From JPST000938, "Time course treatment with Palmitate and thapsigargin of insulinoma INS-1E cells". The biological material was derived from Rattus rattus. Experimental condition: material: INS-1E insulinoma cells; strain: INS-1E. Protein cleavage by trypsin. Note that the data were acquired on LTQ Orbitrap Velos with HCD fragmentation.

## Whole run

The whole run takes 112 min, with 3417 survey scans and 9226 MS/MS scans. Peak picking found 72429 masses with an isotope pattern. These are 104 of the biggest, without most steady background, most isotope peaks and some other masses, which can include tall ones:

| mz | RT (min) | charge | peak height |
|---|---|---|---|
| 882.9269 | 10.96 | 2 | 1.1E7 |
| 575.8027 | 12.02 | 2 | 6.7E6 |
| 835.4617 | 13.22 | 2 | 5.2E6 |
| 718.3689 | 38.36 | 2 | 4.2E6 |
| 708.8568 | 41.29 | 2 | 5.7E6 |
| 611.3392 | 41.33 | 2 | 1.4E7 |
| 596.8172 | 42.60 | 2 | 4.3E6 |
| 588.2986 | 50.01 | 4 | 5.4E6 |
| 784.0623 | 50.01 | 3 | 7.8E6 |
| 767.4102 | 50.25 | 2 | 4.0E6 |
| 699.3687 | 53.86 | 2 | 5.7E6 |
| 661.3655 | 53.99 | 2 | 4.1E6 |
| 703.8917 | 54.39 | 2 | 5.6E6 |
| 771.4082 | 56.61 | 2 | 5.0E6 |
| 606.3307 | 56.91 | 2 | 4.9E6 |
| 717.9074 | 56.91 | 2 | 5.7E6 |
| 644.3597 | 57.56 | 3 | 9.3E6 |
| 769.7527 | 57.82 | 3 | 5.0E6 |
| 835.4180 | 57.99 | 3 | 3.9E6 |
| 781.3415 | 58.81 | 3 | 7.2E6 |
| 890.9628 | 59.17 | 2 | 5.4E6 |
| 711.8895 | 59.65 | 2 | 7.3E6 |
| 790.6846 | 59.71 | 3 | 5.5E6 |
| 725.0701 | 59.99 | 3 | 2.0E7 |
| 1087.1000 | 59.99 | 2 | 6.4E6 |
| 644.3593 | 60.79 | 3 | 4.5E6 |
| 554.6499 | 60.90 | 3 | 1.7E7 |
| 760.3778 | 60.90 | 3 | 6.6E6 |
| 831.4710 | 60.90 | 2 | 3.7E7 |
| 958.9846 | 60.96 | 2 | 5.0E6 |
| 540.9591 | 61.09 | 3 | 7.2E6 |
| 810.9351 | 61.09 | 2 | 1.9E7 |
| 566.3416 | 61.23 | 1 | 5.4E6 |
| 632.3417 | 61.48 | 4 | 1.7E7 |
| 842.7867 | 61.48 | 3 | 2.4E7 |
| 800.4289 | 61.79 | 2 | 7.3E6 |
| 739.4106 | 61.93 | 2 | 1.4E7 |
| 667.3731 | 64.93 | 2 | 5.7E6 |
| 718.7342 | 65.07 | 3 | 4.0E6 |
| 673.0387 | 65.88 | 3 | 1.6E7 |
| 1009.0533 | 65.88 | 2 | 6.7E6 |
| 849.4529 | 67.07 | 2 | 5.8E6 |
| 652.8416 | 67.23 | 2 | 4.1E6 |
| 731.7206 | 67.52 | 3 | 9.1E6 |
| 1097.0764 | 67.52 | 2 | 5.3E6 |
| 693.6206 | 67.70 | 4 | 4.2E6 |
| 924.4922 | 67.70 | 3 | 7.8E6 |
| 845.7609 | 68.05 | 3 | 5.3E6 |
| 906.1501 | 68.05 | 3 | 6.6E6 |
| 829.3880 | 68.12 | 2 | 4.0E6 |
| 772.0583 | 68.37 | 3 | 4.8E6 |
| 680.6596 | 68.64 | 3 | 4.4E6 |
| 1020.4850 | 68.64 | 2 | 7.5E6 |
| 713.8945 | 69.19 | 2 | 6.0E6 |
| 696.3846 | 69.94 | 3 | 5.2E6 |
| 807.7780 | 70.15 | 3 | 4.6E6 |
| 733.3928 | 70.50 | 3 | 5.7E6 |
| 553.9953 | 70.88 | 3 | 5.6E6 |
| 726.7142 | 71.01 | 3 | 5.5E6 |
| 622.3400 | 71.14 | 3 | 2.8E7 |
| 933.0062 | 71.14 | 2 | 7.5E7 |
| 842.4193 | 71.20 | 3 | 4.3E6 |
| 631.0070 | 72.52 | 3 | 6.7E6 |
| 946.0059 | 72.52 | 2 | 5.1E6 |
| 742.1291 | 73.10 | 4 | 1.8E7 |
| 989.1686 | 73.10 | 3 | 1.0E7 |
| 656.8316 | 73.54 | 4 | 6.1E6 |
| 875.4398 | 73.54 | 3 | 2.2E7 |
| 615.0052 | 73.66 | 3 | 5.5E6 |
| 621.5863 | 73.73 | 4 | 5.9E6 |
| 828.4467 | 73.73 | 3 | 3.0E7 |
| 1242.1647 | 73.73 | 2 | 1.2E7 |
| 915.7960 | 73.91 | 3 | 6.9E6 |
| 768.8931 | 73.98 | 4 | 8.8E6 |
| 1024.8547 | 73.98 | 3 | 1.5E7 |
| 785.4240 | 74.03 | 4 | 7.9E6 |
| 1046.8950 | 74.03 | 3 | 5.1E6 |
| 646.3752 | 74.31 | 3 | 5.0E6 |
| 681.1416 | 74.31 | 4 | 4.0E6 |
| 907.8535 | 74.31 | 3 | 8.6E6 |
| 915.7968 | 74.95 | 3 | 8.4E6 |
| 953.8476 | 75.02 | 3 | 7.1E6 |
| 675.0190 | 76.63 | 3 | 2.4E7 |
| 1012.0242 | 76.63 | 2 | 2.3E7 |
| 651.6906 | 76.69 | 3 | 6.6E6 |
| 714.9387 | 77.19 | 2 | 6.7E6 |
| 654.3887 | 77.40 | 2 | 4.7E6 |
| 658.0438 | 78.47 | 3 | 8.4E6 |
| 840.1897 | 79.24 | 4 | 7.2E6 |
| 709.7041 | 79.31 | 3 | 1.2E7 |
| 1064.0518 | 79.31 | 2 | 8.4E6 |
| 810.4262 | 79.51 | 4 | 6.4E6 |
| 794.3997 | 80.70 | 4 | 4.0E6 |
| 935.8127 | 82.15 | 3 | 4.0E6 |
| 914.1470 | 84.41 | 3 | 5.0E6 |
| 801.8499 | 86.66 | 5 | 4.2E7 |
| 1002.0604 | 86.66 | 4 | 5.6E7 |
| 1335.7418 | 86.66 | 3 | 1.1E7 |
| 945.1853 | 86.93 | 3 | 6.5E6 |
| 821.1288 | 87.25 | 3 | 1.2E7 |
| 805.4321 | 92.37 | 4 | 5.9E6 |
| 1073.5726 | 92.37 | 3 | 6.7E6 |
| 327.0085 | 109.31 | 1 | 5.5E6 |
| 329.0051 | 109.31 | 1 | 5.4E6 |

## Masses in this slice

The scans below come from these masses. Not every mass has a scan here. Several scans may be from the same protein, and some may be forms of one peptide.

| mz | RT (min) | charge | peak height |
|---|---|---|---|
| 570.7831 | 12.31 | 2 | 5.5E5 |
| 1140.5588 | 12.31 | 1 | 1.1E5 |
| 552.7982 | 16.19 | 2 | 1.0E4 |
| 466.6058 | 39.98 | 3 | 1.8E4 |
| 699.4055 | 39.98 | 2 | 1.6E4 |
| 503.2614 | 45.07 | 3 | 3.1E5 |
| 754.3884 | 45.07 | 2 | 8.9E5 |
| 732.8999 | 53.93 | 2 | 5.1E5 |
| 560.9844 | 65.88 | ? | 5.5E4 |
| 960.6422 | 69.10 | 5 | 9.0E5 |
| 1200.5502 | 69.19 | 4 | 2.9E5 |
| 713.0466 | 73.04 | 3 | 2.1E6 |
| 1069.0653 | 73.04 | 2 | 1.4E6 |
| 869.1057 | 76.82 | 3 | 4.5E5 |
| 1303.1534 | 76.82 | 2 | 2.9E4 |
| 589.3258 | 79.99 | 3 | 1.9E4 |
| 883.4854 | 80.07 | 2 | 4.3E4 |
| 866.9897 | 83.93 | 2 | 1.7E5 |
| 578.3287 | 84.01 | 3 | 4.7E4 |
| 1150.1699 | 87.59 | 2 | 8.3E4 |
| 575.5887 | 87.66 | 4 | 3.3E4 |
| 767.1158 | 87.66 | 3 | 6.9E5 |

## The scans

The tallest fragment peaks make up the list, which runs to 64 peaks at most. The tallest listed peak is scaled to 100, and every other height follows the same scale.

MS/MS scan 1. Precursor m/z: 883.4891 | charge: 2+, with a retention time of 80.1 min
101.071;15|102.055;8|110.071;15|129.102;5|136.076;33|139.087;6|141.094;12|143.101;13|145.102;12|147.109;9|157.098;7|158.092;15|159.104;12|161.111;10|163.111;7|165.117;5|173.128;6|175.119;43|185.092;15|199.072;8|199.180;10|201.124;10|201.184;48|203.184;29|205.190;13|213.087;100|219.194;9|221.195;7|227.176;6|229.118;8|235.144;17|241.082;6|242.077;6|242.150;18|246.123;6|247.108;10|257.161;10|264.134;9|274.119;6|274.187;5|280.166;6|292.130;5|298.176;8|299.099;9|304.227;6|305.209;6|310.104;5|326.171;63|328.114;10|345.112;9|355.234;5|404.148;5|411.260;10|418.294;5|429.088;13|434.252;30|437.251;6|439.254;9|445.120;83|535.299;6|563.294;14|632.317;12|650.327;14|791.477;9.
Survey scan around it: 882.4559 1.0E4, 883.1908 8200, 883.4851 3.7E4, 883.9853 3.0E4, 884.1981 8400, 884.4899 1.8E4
Best candidate: [iTRAQ8plex]-EESLPDLLQYVR
Probability correct: 0.90
Competing matches: none
Protein: Kelch-like protein 12 (Klhl12, Q8R2H4, Rattus norvegicus)
Annotation:
y1 175.119
y2 274.187
y3 437.251
y6 791.477
b1 434.252
b2 563.294
b3 650.327
y1-17 158.092
y2-17 257.161
b3-18 632.317
a2 535.299
internal-SLP-18 280.166
internal-SLP 298.176
internal-LPD 326.171
internal-LLQ 355.234
internal-LPDL 439.254
imm(Q) 101.071
imm(E) 102.055
imm(Y) 136.076
cleaved tag 305.209

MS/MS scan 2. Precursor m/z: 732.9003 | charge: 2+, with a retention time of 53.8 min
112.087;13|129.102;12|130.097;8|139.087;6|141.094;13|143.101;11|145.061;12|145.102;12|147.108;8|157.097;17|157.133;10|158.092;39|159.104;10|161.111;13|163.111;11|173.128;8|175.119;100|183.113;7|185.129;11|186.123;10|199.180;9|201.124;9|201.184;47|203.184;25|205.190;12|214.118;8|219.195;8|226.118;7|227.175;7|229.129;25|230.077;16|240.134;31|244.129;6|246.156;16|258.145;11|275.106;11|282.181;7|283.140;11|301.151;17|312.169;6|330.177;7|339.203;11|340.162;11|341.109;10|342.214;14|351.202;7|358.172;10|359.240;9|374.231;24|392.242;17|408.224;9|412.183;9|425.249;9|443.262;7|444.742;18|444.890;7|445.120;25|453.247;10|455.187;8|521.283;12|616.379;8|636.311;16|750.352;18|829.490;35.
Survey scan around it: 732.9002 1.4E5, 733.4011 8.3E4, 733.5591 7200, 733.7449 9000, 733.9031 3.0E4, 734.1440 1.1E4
Best candidate: [iTRAQ8plex]-SEISAGLDVNR
Probability correct: 0.80
Competing matches: none
Protein: Tetratricopeptide repeat and ankyrin repeat containing 1 (Trank1, D3ZSG2, Rattus norvegicus), if the peptide is right
Annotation:
y1 175.119
b1 392.242
b2 521.283
y1-17 158.092
b3-18 616.379
imm(R-17) 112.087

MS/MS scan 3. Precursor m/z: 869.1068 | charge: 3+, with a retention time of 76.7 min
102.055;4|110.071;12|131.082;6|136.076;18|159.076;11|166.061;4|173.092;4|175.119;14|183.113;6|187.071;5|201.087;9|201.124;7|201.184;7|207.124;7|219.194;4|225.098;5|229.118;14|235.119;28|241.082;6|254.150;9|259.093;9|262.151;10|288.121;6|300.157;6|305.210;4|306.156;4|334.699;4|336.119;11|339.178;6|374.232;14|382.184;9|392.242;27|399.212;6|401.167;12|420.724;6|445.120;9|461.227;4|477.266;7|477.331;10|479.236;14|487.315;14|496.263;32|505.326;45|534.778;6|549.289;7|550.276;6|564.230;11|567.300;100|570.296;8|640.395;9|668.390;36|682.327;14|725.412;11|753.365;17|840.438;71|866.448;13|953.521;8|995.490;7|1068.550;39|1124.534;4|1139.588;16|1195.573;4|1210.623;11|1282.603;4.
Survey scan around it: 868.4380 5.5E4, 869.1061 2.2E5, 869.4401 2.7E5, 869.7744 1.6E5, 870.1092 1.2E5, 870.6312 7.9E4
Best candidate: [iTRAQ8plex]-SLYGDLDAALSAEELADAPHSR
Probability correct: 0.99
Competing matches: none
Protein: Microtubule crosslinking factor 2 (Mtcl2, A0A8I5ZZ05, Rattus norvegicus)
Annotation:
y1 175.119
y2 262.151
y3 399.212
y4 496.263
y5 567.300
y6 682.327
y7 753.365
y8 866.448
y9 995.490
y10 1124.534
y11 1195.573
y12 1282.603
b1 392.242
b2 505.326
b3 668.390
b4 725.412
b5 840.438
b6 953.521
b7 1068.550
b8 1139.588
b9 1210.623
y3-17 382.184
y4-17 479.236
y5-18 549.289
y5-17 550.276
b2-18 487.315
a2 477.331
a3 640.395
internal-SA-28 131.082
internal-SA 159.076
internal-AE-28 173.092
internal-LS-18 183.113
internal-DA 187.071
internal-AE 201.087
internal-LS 201.124
internal-PH-28 207.124
internal-HS 225.098
internal-DL 229.118
internal-PH 235.119
internal-EE-18 241.082
internal-EE 259.093
internal-SAE 288.121
internal-LDA 300.157
internal-APH 306.156
internal-YGD 336.119
internal-GDLD 401.167
imm(E) 102.055
imm(H) 110.071
imm(Y) 136.076
cleaved tag 305.210

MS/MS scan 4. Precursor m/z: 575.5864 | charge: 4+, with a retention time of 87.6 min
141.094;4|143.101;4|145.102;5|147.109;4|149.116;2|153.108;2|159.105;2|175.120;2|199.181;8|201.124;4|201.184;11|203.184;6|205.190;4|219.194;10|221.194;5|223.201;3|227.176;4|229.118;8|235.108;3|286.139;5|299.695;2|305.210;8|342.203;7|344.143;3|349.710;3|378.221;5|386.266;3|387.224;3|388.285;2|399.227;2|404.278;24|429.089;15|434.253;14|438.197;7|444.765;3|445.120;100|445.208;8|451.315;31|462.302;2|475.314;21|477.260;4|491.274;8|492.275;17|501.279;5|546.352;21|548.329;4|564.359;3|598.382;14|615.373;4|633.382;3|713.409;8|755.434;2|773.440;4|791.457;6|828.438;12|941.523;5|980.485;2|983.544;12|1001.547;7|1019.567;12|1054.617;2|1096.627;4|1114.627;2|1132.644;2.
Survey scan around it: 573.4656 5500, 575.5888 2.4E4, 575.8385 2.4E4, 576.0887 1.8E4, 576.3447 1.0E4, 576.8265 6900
Best candidate: [iTRAQ8plex]-VAASTGIDLLLLDDFK[iTRAQ8plex]
Probability correct: 0.99
Competing matches: none
Protein: Calcium uniporter protein (Mcu, A6K3V1, Rattus norvegicus)
Annotation:
y1 451.315
y2 598.382
y2^2 299.695
y3 713.409
y4 828.438
y5 941.523
b1 404.278
b2 475.314
b3 546.352
b4 633.382
b6 791.457
b8 1019.567
b9 1132.644
b4-18 615.373
b6-18 773.440
b8-18 1001.547
b9-18 1114.627
internal-GID 286.139
internal-IDL 342.203
internal-LDD 344.143
internal-GIDL 399.227
cleaved tag 305.210

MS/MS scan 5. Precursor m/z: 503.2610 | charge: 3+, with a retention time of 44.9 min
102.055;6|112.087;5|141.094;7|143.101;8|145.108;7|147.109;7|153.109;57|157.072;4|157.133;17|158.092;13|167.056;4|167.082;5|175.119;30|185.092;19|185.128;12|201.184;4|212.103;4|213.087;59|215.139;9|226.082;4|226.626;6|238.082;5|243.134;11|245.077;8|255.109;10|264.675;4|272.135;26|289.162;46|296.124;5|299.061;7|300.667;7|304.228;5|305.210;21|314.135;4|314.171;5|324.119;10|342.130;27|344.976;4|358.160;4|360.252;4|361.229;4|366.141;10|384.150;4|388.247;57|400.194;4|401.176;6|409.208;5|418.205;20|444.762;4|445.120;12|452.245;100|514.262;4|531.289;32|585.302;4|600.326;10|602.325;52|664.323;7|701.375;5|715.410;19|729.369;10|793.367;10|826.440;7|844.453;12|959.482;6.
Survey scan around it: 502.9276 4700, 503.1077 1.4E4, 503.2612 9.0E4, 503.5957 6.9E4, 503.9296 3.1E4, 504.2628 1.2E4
Best candidate: [iTRAQ8plex]-M[Oxidation]PDELALENR
Probability correct: 0.99
Competing matches: none
Protein: La ribonucleoprotein 4 (Larp4, A0A8I6ABX4, Rattus norvegicus)
Annotation:
y1 175.119
y2 289.162
y3 418.205
y4 531.289
y5 602.325
y6 715.410
y7 844.453
y8 959.482
b1 452.245
b3 664.323
b4 793.367
y1-17 158.092
y2-17 272.135
y3-18 400.194
y3-17 401.176
y4-17 514.262
y5-17 585.302
y7-18 826.440
b3-64 600.326
b4-64 729.369
internal-LA-28 157.133
internal-PD-28 185.092
internal-LA 185.128
internal-PD 213.087
internal-EL-28 215.139
internal-EL 243.134
internal-DE 245.077
internal-ELA 314.171
internal-PDE-18 324.119
internal-PDE 342.130
internal-DEL 358.160
imm(E) 102.055
imm(R-17) 112.087
cleaved tag 305.210

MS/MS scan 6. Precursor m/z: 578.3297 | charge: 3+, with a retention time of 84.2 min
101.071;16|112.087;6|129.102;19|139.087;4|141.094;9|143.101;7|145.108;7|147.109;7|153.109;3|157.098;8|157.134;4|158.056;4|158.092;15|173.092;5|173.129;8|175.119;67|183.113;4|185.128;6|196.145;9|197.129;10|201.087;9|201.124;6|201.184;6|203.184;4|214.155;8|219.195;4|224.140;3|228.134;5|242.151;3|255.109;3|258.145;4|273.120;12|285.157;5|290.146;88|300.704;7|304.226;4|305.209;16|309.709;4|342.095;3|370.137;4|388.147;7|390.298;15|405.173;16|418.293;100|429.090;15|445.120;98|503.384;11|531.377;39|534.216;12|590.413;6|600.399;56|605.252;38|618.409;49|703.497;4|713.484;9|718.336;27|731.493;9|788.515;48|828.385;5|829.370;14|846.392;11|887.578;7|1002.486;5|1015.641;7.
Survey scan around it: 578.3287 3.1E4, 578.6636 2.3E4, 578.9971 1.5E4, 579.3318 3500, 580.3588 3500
Best candidate: [iTRAQ8plex]-LLSLGVQLAEDDR
Probability correct: 0.99
Competing matches: none
Protein: Paternally-expressed gene 3 protein (Peg3, A0A8I5Y6D0, Rattus norvegicus)
Annotation:
y1 175.119
y2 290.146
y3 405.173
y4 534.216
y5 605.252
y6 718.336
y7 846.392
y9 1002.486
b1 418.293
b2 531.377
b3 618.409
b4 731.493
b5 788.515
b6 887.578
b7 1015.641
y1-17 158.092
y2-17 273.120
y3-17 388.147
y7-18 828.385
y7-17 829.370
b3-18 600.399
b4-18 713.484
a1 390.298
a2 503.384
a3 590.413
a4 703.497
internal-GV-28 129.102
internal-GV 157.098
internal-LA-28 157.134
internal-AE-28 173.092
internal-LS-28 173.129
internal-LS-18 183.113
internal-LA 185.128
internal-AE 201.087
internal-LS 201.124
internal-QL-28 214.155
internal-VQ 228.134
internal-QL 242.151
internal-SLG 258.145
internal-GVQ 285.157
imm(Q) 101.071
imm(R-17) 112.087
cleaved tag 305.209

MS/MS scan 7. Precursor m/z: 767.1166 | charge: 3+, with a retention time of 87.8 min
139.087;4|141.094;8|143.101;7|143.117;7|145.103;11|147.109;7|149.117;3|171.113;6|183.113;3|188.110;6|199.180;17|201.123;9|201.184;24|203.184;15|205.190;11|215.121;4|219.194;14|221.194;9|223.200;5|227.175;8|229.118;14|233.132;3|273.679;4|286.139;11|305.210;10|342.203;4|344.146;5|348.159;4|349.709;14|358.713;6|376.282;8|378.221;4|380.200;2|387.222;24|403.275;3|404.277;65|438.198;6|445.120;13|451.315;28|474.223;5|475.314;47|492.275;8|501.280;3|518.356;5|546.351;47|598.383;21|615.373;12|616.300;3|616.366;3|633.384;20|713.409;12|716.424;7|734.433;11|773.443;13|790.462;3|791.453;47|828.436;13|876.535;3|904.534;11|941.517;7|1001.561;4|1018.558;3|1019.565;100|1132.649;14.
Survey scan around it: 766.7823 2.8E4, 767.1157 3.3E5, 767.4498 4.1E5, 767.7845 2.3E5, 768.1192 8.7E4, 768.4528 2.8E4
The same neutral mass as scan 4, in a different charge state and at about the same time. Shared peaks include that scan's b6, b8, b9, y1, y2, y3, y4 and y5.
Best candidate: [iTRAQ8plex]-VAASTGIDLLLLDDFK[iTRAQ8plex]
Probability correct: 0.99
Competing matches: none
Protein: Calcium uniporter protein (Mcu, A6K3V1, Rattus norvegicus)
Annotation:
y1 451.315
y2 598.383
y3 713.409
y4 828.436
y5 941.517
b1 404.277
b2 475.314
b3 546.351
b4 633.384
b5 734.433
b6 791.453
b7 904.534
b8 1019.565
b9 1132.649
b4-18 615.373
b5-18 716.424
b6-18 773.443
a1 376.282
a3 518.356
a7 876.535
internal-GI-28 143.117
internal-GI 171.113
internal-LL-28 199.180
internal-ID-28 201.123
internal-LL 227.175
internal-ID 229.118
internal-GID 286.139
internal-IDL 342.203
internal-LDD 344.146
cleaved tag 305.210
b4-18 13C 616.366

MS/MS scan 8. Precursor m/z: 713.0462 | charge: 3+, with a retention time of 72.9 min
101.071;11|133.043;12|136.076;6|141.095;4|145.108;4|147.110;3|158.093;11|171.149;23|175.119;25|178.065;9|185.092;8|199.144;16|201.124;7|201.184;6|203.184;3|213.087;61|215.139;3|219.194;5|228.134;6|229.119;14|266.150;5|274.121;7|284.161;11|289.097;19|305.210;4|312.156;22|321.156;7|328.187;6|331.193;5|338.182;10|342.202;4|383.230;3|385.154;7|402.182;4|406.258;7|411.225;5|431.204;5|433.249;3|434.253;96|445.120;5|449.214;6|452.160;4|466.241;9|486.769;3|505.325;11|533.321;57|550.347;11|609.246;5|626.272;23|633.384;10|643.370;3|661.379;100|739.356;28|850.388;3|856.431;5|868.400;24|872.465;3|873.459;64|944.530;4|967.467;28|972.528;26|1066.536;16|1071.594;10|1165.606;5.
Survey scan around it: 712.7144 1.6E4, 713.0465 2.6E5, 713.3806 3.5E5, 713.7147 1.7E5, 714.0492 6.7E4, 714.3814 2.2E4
Best candidate: [iTRAQ8plex]-EVQPDVVVVELC[Carbamidomethyl]QYR
Probability correct: 0.99
Competing matches: none
Protein: TraB domain containing (Trabd, A0ABK0M1Y9, Rattus norvegicus)
Annotation:
y1 175.119
y2 338.182
y3 466.241
y4 626.272
y5 739.356
y6 868.400
y7 967.467
y8 1066.536
y9 1165.606
b1 434.253
b2 533.321
b3 661.379
b5 873.459
b6 972.528
b7 1071.594
y1-17 158.093
y2-17 321.156
y3-17 449.214
y4-17 609.246
y6-18 850.388
b3-18 643.370
b5-17 856.431
a1 406.258
a2 505.325
a3 633.384
a6 944.530
internal-VV-28 171.149
internal-PD-28 185.092
internal-VV 199.144
internal-VE-28 201.124
internal-PD 213.087
internal-VQ 228.134
internal-VE 229.119
internal-LC[Carbamidomethyl] 274.121
internal-C[Carbamidomethyl]Q 289.097
internal-PDV 312.156
internal-VVE 328.187
internal-VEL 342.202
internal-LC[Carbamidomethyl]Q 402.182
internal-PDVV 411.225
internal-C[Carbamidomethyl]QY 452.160
imm(Q) 101.071
imm(C(cam)) 133.043
imm(Y) 136.076
cleaved tag 305.210

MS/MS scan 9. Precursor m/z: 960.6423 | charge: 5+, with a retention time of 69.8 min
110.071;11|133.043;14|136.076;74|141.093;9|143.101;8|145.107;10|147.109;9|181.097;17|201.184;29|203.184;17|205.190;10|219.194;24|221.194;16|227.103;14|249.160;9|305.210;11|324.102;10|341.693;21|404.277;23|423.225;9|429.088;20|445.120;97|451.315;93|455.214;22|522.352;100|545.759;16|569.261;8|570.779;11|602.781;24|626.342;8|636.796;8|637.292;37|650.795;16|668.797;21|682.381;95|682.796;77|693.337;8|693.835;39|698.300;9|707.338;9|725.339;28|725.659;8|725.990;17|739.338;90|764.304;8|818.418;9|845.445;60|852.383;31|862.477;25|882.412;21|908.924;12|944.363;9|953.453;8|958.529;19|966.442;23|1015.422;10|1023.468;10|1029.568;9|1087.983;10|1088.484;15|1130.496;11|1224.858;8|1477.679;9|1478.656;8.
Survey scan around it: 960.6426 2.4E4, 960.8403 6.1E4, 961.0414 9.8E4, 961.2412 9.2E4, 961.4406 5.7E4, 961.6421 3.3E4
Best candidate: [iTRAQ8plex]-VSM[Oxidation]EDAHNC[Carbamidomethyl]IPELDNETAM[Oxidation]FSVYDGHGGEEVALYC[Carbamidomethyl]AK[iTRAQ8plex]
Probability correct: 0.99
Competing matches: none
Protein: Protein phosphatase 1G (Ppm1g, F1LNI5, Rattus norvegicus)
Annotation:
y1 451.315
y2 522.352
y3 682.381
y3^2 341.693
y4 845.445
y4^2 423.225
y5 958.529
y6 1029.568
b1 404.277
b5 882.412
b6 953.453
b7^2 545.759
b8^2 602.781
b9^2 682.796
b10 1477.679
b10^2 739.338
b12^2 852.383
b13^2 908.924
b14^2 966.442
b15^2 1023.468
b16^2 1087.983
b5-64 818.418
internal-PE 227.103
internal-YC[Carbamidomethyl] 324.102
internal-PELD 455.214
internal-PELDN 569.261
internal-PELDNE 698.300
imm(H) 110.071
imm(C(cam)) 133.043
imm(Y) 136.076
cleaved tag 305.210
b16^2 13C 1088.484

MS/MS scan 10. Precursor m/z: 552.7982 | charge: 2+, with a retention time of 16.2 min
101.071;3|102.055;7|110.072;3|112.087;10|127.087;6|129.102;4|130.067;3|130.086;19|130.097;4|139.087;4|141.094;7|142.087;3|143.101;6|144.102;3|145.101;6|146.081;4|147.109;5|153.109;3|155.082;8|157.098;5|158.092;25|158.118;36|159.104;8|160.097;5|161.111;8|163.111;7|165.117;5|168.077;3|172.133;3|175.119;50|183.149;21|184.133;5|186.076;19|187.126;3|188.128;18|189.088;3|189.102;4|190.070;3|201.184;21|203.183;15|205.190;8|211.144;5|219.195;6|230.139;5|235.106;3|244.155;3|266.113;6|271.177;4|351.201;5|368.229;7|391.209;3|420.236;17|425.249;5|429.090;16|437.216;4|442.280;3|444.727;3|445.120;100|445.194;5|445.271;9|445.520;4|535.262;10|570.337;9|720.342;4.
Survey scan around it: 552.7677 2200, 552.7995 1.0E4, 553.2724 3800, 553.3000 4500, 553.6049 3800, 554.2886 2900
Best candidate: [iTRAQ8plex]-DDQGPIR
Probability correct: 0.99
Competing matches: none
Protein: N-terminal kinase-like protein (Scyl1, Q5M9F8, Rattus norvegicus)
Annotation:
y1 175.119
y4 442.280
y5 570.337
b1 420.236
b2 535.262
b4 720.342
y1-17 158.092
y2-17 271.177
y3-17 368.229
y4-17 425.249
imm(Q) 101.071
imm(R-17) 112.087

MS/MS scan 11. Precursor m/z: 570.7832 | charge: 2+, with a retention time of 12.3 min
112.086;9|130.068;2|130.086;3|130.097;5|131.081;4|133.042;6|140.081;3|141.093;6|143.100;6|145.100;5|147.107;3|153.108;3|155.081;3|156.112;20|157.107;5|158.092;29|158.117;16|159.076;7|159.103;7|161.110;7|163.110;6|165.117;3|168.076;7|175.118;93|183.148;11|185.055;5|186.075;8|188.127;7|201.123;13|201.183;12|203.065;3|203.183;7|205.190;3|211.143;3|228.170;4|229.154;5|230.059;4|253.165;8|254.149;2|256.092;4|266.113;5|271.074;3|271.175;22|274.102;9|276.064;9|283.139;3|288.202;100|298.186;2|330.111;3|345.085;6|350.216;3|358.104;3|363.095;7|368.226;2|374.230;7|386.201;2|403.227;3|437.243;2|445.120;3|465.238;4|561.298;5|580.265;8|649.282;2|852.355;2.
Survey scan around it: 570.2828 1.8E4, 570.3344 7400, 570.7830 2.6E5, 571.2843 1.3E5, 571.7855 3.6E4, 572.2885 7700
Best candidate: [iTRAQ8plex]-C[Carbamidomethyl]DSADLR
Probability correct: 0.99
Competing matches: none
Protein: Mitochondrial fission regulator (Q7TP73, Rattus norvegicus)
Annotation:
y1 175.118
y2 288.202
y3 403.227
y5 561.298
b1 465.238
b2 580.265
y1-18 157.107
y1-17 158.092
y2-17 271.175
y3-17 386.201
b3-18 649.282
a1 437.243
internal-SA-28 131.081
internal-SA 159.076
internal-DS-18 185.055
internal-DS 203.065
internal-DSA-18 256.092
internal-DSA 274.102
imm(R-17) 112.086
imm(C(cam)) 133.042

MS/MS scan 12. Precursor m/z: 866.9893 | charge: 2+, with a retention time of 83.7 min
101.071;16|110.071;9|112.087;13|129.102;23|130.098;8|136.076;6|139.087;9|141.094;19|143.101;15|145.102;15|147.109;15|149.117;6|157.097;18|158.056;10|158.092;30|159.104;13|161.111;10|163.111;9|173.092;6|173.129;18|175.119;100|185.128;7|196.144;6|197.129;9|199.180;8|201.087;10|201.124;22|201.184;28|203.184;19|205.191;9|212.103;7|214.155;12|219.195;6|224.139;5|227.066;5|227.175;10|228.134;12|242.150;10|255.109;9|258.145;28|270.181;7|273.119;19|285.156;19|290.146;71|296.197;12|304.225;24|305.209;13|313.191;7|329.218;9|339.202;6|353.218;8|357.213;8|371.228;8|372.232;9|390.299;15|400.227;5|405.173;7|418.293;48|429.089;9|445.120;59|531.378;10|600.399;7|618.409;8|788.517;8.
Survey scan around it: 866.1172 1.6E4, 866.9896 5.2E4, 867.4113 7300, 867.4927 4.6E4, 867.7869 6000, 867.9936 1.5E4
The same neutral mass as scan 6, at another charge and at about the same time. Shared peaks include that scan's b1, b2, b3, b5, y1, y2 and y3.
Best candidate: [iTRAQ8plex]-LLSLGVQLAEDDR
Probability correct: 0.99
Competing matches: none
Protein: Paternally-expressed gene 3 protein (Peg3, A0A8I5Y6D0, Rattus norvegicus)
Annotation:
y1 175.119
y2 290.146
y3 405.173
b1 418.293
b2 531.378
b3 618.409
b5 788.517
y1-17 158.092
y2-17 273.119
b3-18 600.399
a1 390.299
internal-SLG 258.145
internal-LGV 270.181
internal-GVQ 285.156
internal-QLA 313.191
internal-SLGV 357.213
internal-LSLG 371.228
imm(Q) 101.071
imm(R-17) 112.087
cleaved tag 305.209

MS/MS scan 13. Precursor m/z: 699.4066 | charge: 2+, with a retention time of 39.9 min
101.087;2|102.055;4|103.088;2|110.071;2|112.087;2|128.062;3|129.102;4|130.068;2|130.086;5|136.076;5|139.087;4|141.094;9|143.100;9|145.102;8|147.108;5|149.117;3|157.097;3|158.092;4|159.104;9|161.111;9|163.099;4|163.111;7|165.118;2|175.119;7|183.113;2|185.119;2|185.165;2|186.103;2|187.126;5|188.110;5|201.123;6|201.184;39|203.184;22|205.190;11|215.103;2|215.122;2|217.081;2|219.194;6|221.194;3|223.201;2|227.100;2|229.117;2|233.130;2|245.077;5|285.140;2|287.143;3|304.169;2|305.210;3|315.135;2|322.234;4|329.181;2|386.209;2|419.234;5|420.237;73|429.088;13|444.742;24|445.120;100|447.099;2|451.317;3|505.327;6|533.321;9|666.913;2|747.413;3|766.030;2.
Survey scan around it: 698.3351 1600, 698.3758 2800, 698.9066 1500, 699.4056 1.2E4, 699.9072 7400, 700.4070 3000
Best candidate: [iTRAQ8plex]-DLVDEAK[iTRAQ8plex]
Probability correct: 0.98
Competing matches: none
Protein: Kelch-like protein 12 (Klhl12, Q8R2H4, Rattus norvegicus) (or a close relative)
Annotation:
y1 451.317
b1 420.237
b2 533.321
b4 747.413
a2 505.327
imm(E) 102.055
cleaved tag 305.210

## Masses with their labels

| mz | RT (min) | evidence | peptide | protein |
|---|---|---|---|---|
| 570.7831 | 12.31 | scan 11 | [iTRAQ8plex]-C[Carbamidomethyl]DSADLR | Mitochondrial fission regulator (Q7TP73) |
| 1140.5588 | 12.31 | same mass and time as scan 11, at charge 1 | [iTRAQ8plex]-C[Carbamidomethyl]DSADLR | Mitochondrial fission regulator (Q7TP73) |
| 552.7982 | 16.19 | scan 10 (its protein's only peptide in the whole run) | [iTRAQ8plex]-DDQGPIR | Scyl1 (rests on one peptide) |
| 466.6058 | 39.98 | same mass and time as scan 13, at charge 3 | [iTRAQ8plex]-DLVDEAK[iTRAQ8plex] | Klhl12 (or a close relative) |
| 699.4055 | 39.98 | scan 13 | [iTRAQ8plex]-DLVDEAK[iTRAQ8plex] | Klhl12 (or a close relative) |
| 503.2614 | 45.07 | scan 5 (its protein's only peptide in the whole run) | [iTRAQ8plex]-M[Oxidation]PDELALENR | Larp4 (rests on one peptide) |
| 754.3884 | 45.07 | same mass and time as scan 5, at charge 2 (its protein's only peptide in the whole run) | [iTRAQ8plex]-M[Oxidation]PDELALENR | Larp4 (rests on one peptide) |
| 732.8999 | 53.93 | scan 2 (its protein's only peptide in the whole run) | [iTRAQ8plex]-SEISAGLDVNR (uncertain) | Trank1, if the peptide is right (rests on one peptide) |
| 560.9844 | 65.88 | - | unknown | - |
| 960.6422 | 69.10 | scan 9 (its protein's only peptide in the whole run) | [iTRAQ8plex]-VSM[Oxidation]EDAHNC[Carbamidomethyl]IPELDNETAM[Oxidation]FSVYDGHGGEEVALYC[Carbamidomethyl]AK[iTRAQ8plex] | Ppm1g (rests on one peptide) |
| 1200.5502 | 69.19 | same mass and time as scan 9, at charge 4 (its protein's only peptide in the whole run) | [iTRAQ8plex]-VSM[Oxidation]EDAHNC[Carbamidomethyl]IPELDNETAM[Oxidation]FSVYDGHGGEEVALYC[Carbamidomethyl]AK[iTRAQ8plex] | Ppm1g (rests on one peptide) |
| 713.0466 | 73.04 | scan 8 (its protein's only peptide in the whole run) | [iTRAQ8plex]-EVQPDVVVVELC[Carbamidomethyl]QYR | Trabd (rests on one peptide) |
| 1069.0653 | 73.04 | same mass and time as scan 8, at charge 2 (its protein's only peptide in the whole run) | [iTRAQ8plex]-EVQPDVVVVELC[Carbamidomethyl]QYR | Trabd (rests on one peptide) |
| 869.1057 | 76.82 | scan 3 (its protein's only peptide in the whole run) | [iTRAQ8plex]-SLYGDLDAALSAEELADAPHSR | Mtcl2 (rests on one peptide) |
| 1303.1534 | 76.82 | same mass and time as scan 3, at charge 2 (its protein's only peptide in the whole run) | [iTRAQ8plex]-SLYGDLDAALSAEELADAPHSR | Mtcl2 (rests on one peptide) |
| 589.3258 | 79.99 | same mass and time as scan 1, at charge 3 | [iTRAQ8plex]-EESLPDLLQYVR | Klhl12 |
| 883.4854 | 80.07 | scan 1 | [iTRAQ8plex]-EESLPDLLQYVR | Klhl12 |
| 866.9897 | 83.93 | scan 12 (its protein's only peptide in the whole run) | [iTRAQ8plex]-LLSLGVQLAEDDR | Peg3 (rests on one peptide) |
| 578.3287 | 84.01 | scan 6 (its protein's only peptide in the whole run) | [iTRAQ8plex]-LLSLGVQLAEDDR | Peg3 (rests on one peptide) |
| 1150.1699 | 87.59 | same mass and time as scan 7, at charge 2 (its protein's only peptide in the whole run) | [iTRAQ8plex]-VAASTGIDLLLLDDFK[iTRAQ8plex] | Mcu (rests on one peptide) |
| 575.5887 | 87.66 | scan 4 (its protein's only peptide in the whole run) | [iTRAQ8plex]-VAASTGIDLLLLDDFK[iTRAQ8plex] | Mcu (rests on one peptide) |
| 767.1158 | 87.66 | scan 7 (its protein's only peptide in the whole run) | [iTRAQ8plex]-VAASTGIDLLLLDDFK[iTRAQ8plex] | Mcu (rests on one peptide) |

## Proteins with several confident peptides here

- Scans 1 and 13: 2 peptides of Kelch-like protein 12 (Klhl12, Q8R2H4, Rattus norvegicus). These scans cover residues 212-223 and 250-256 of its 568 residues. 1 of the peptides could also come from a close relative.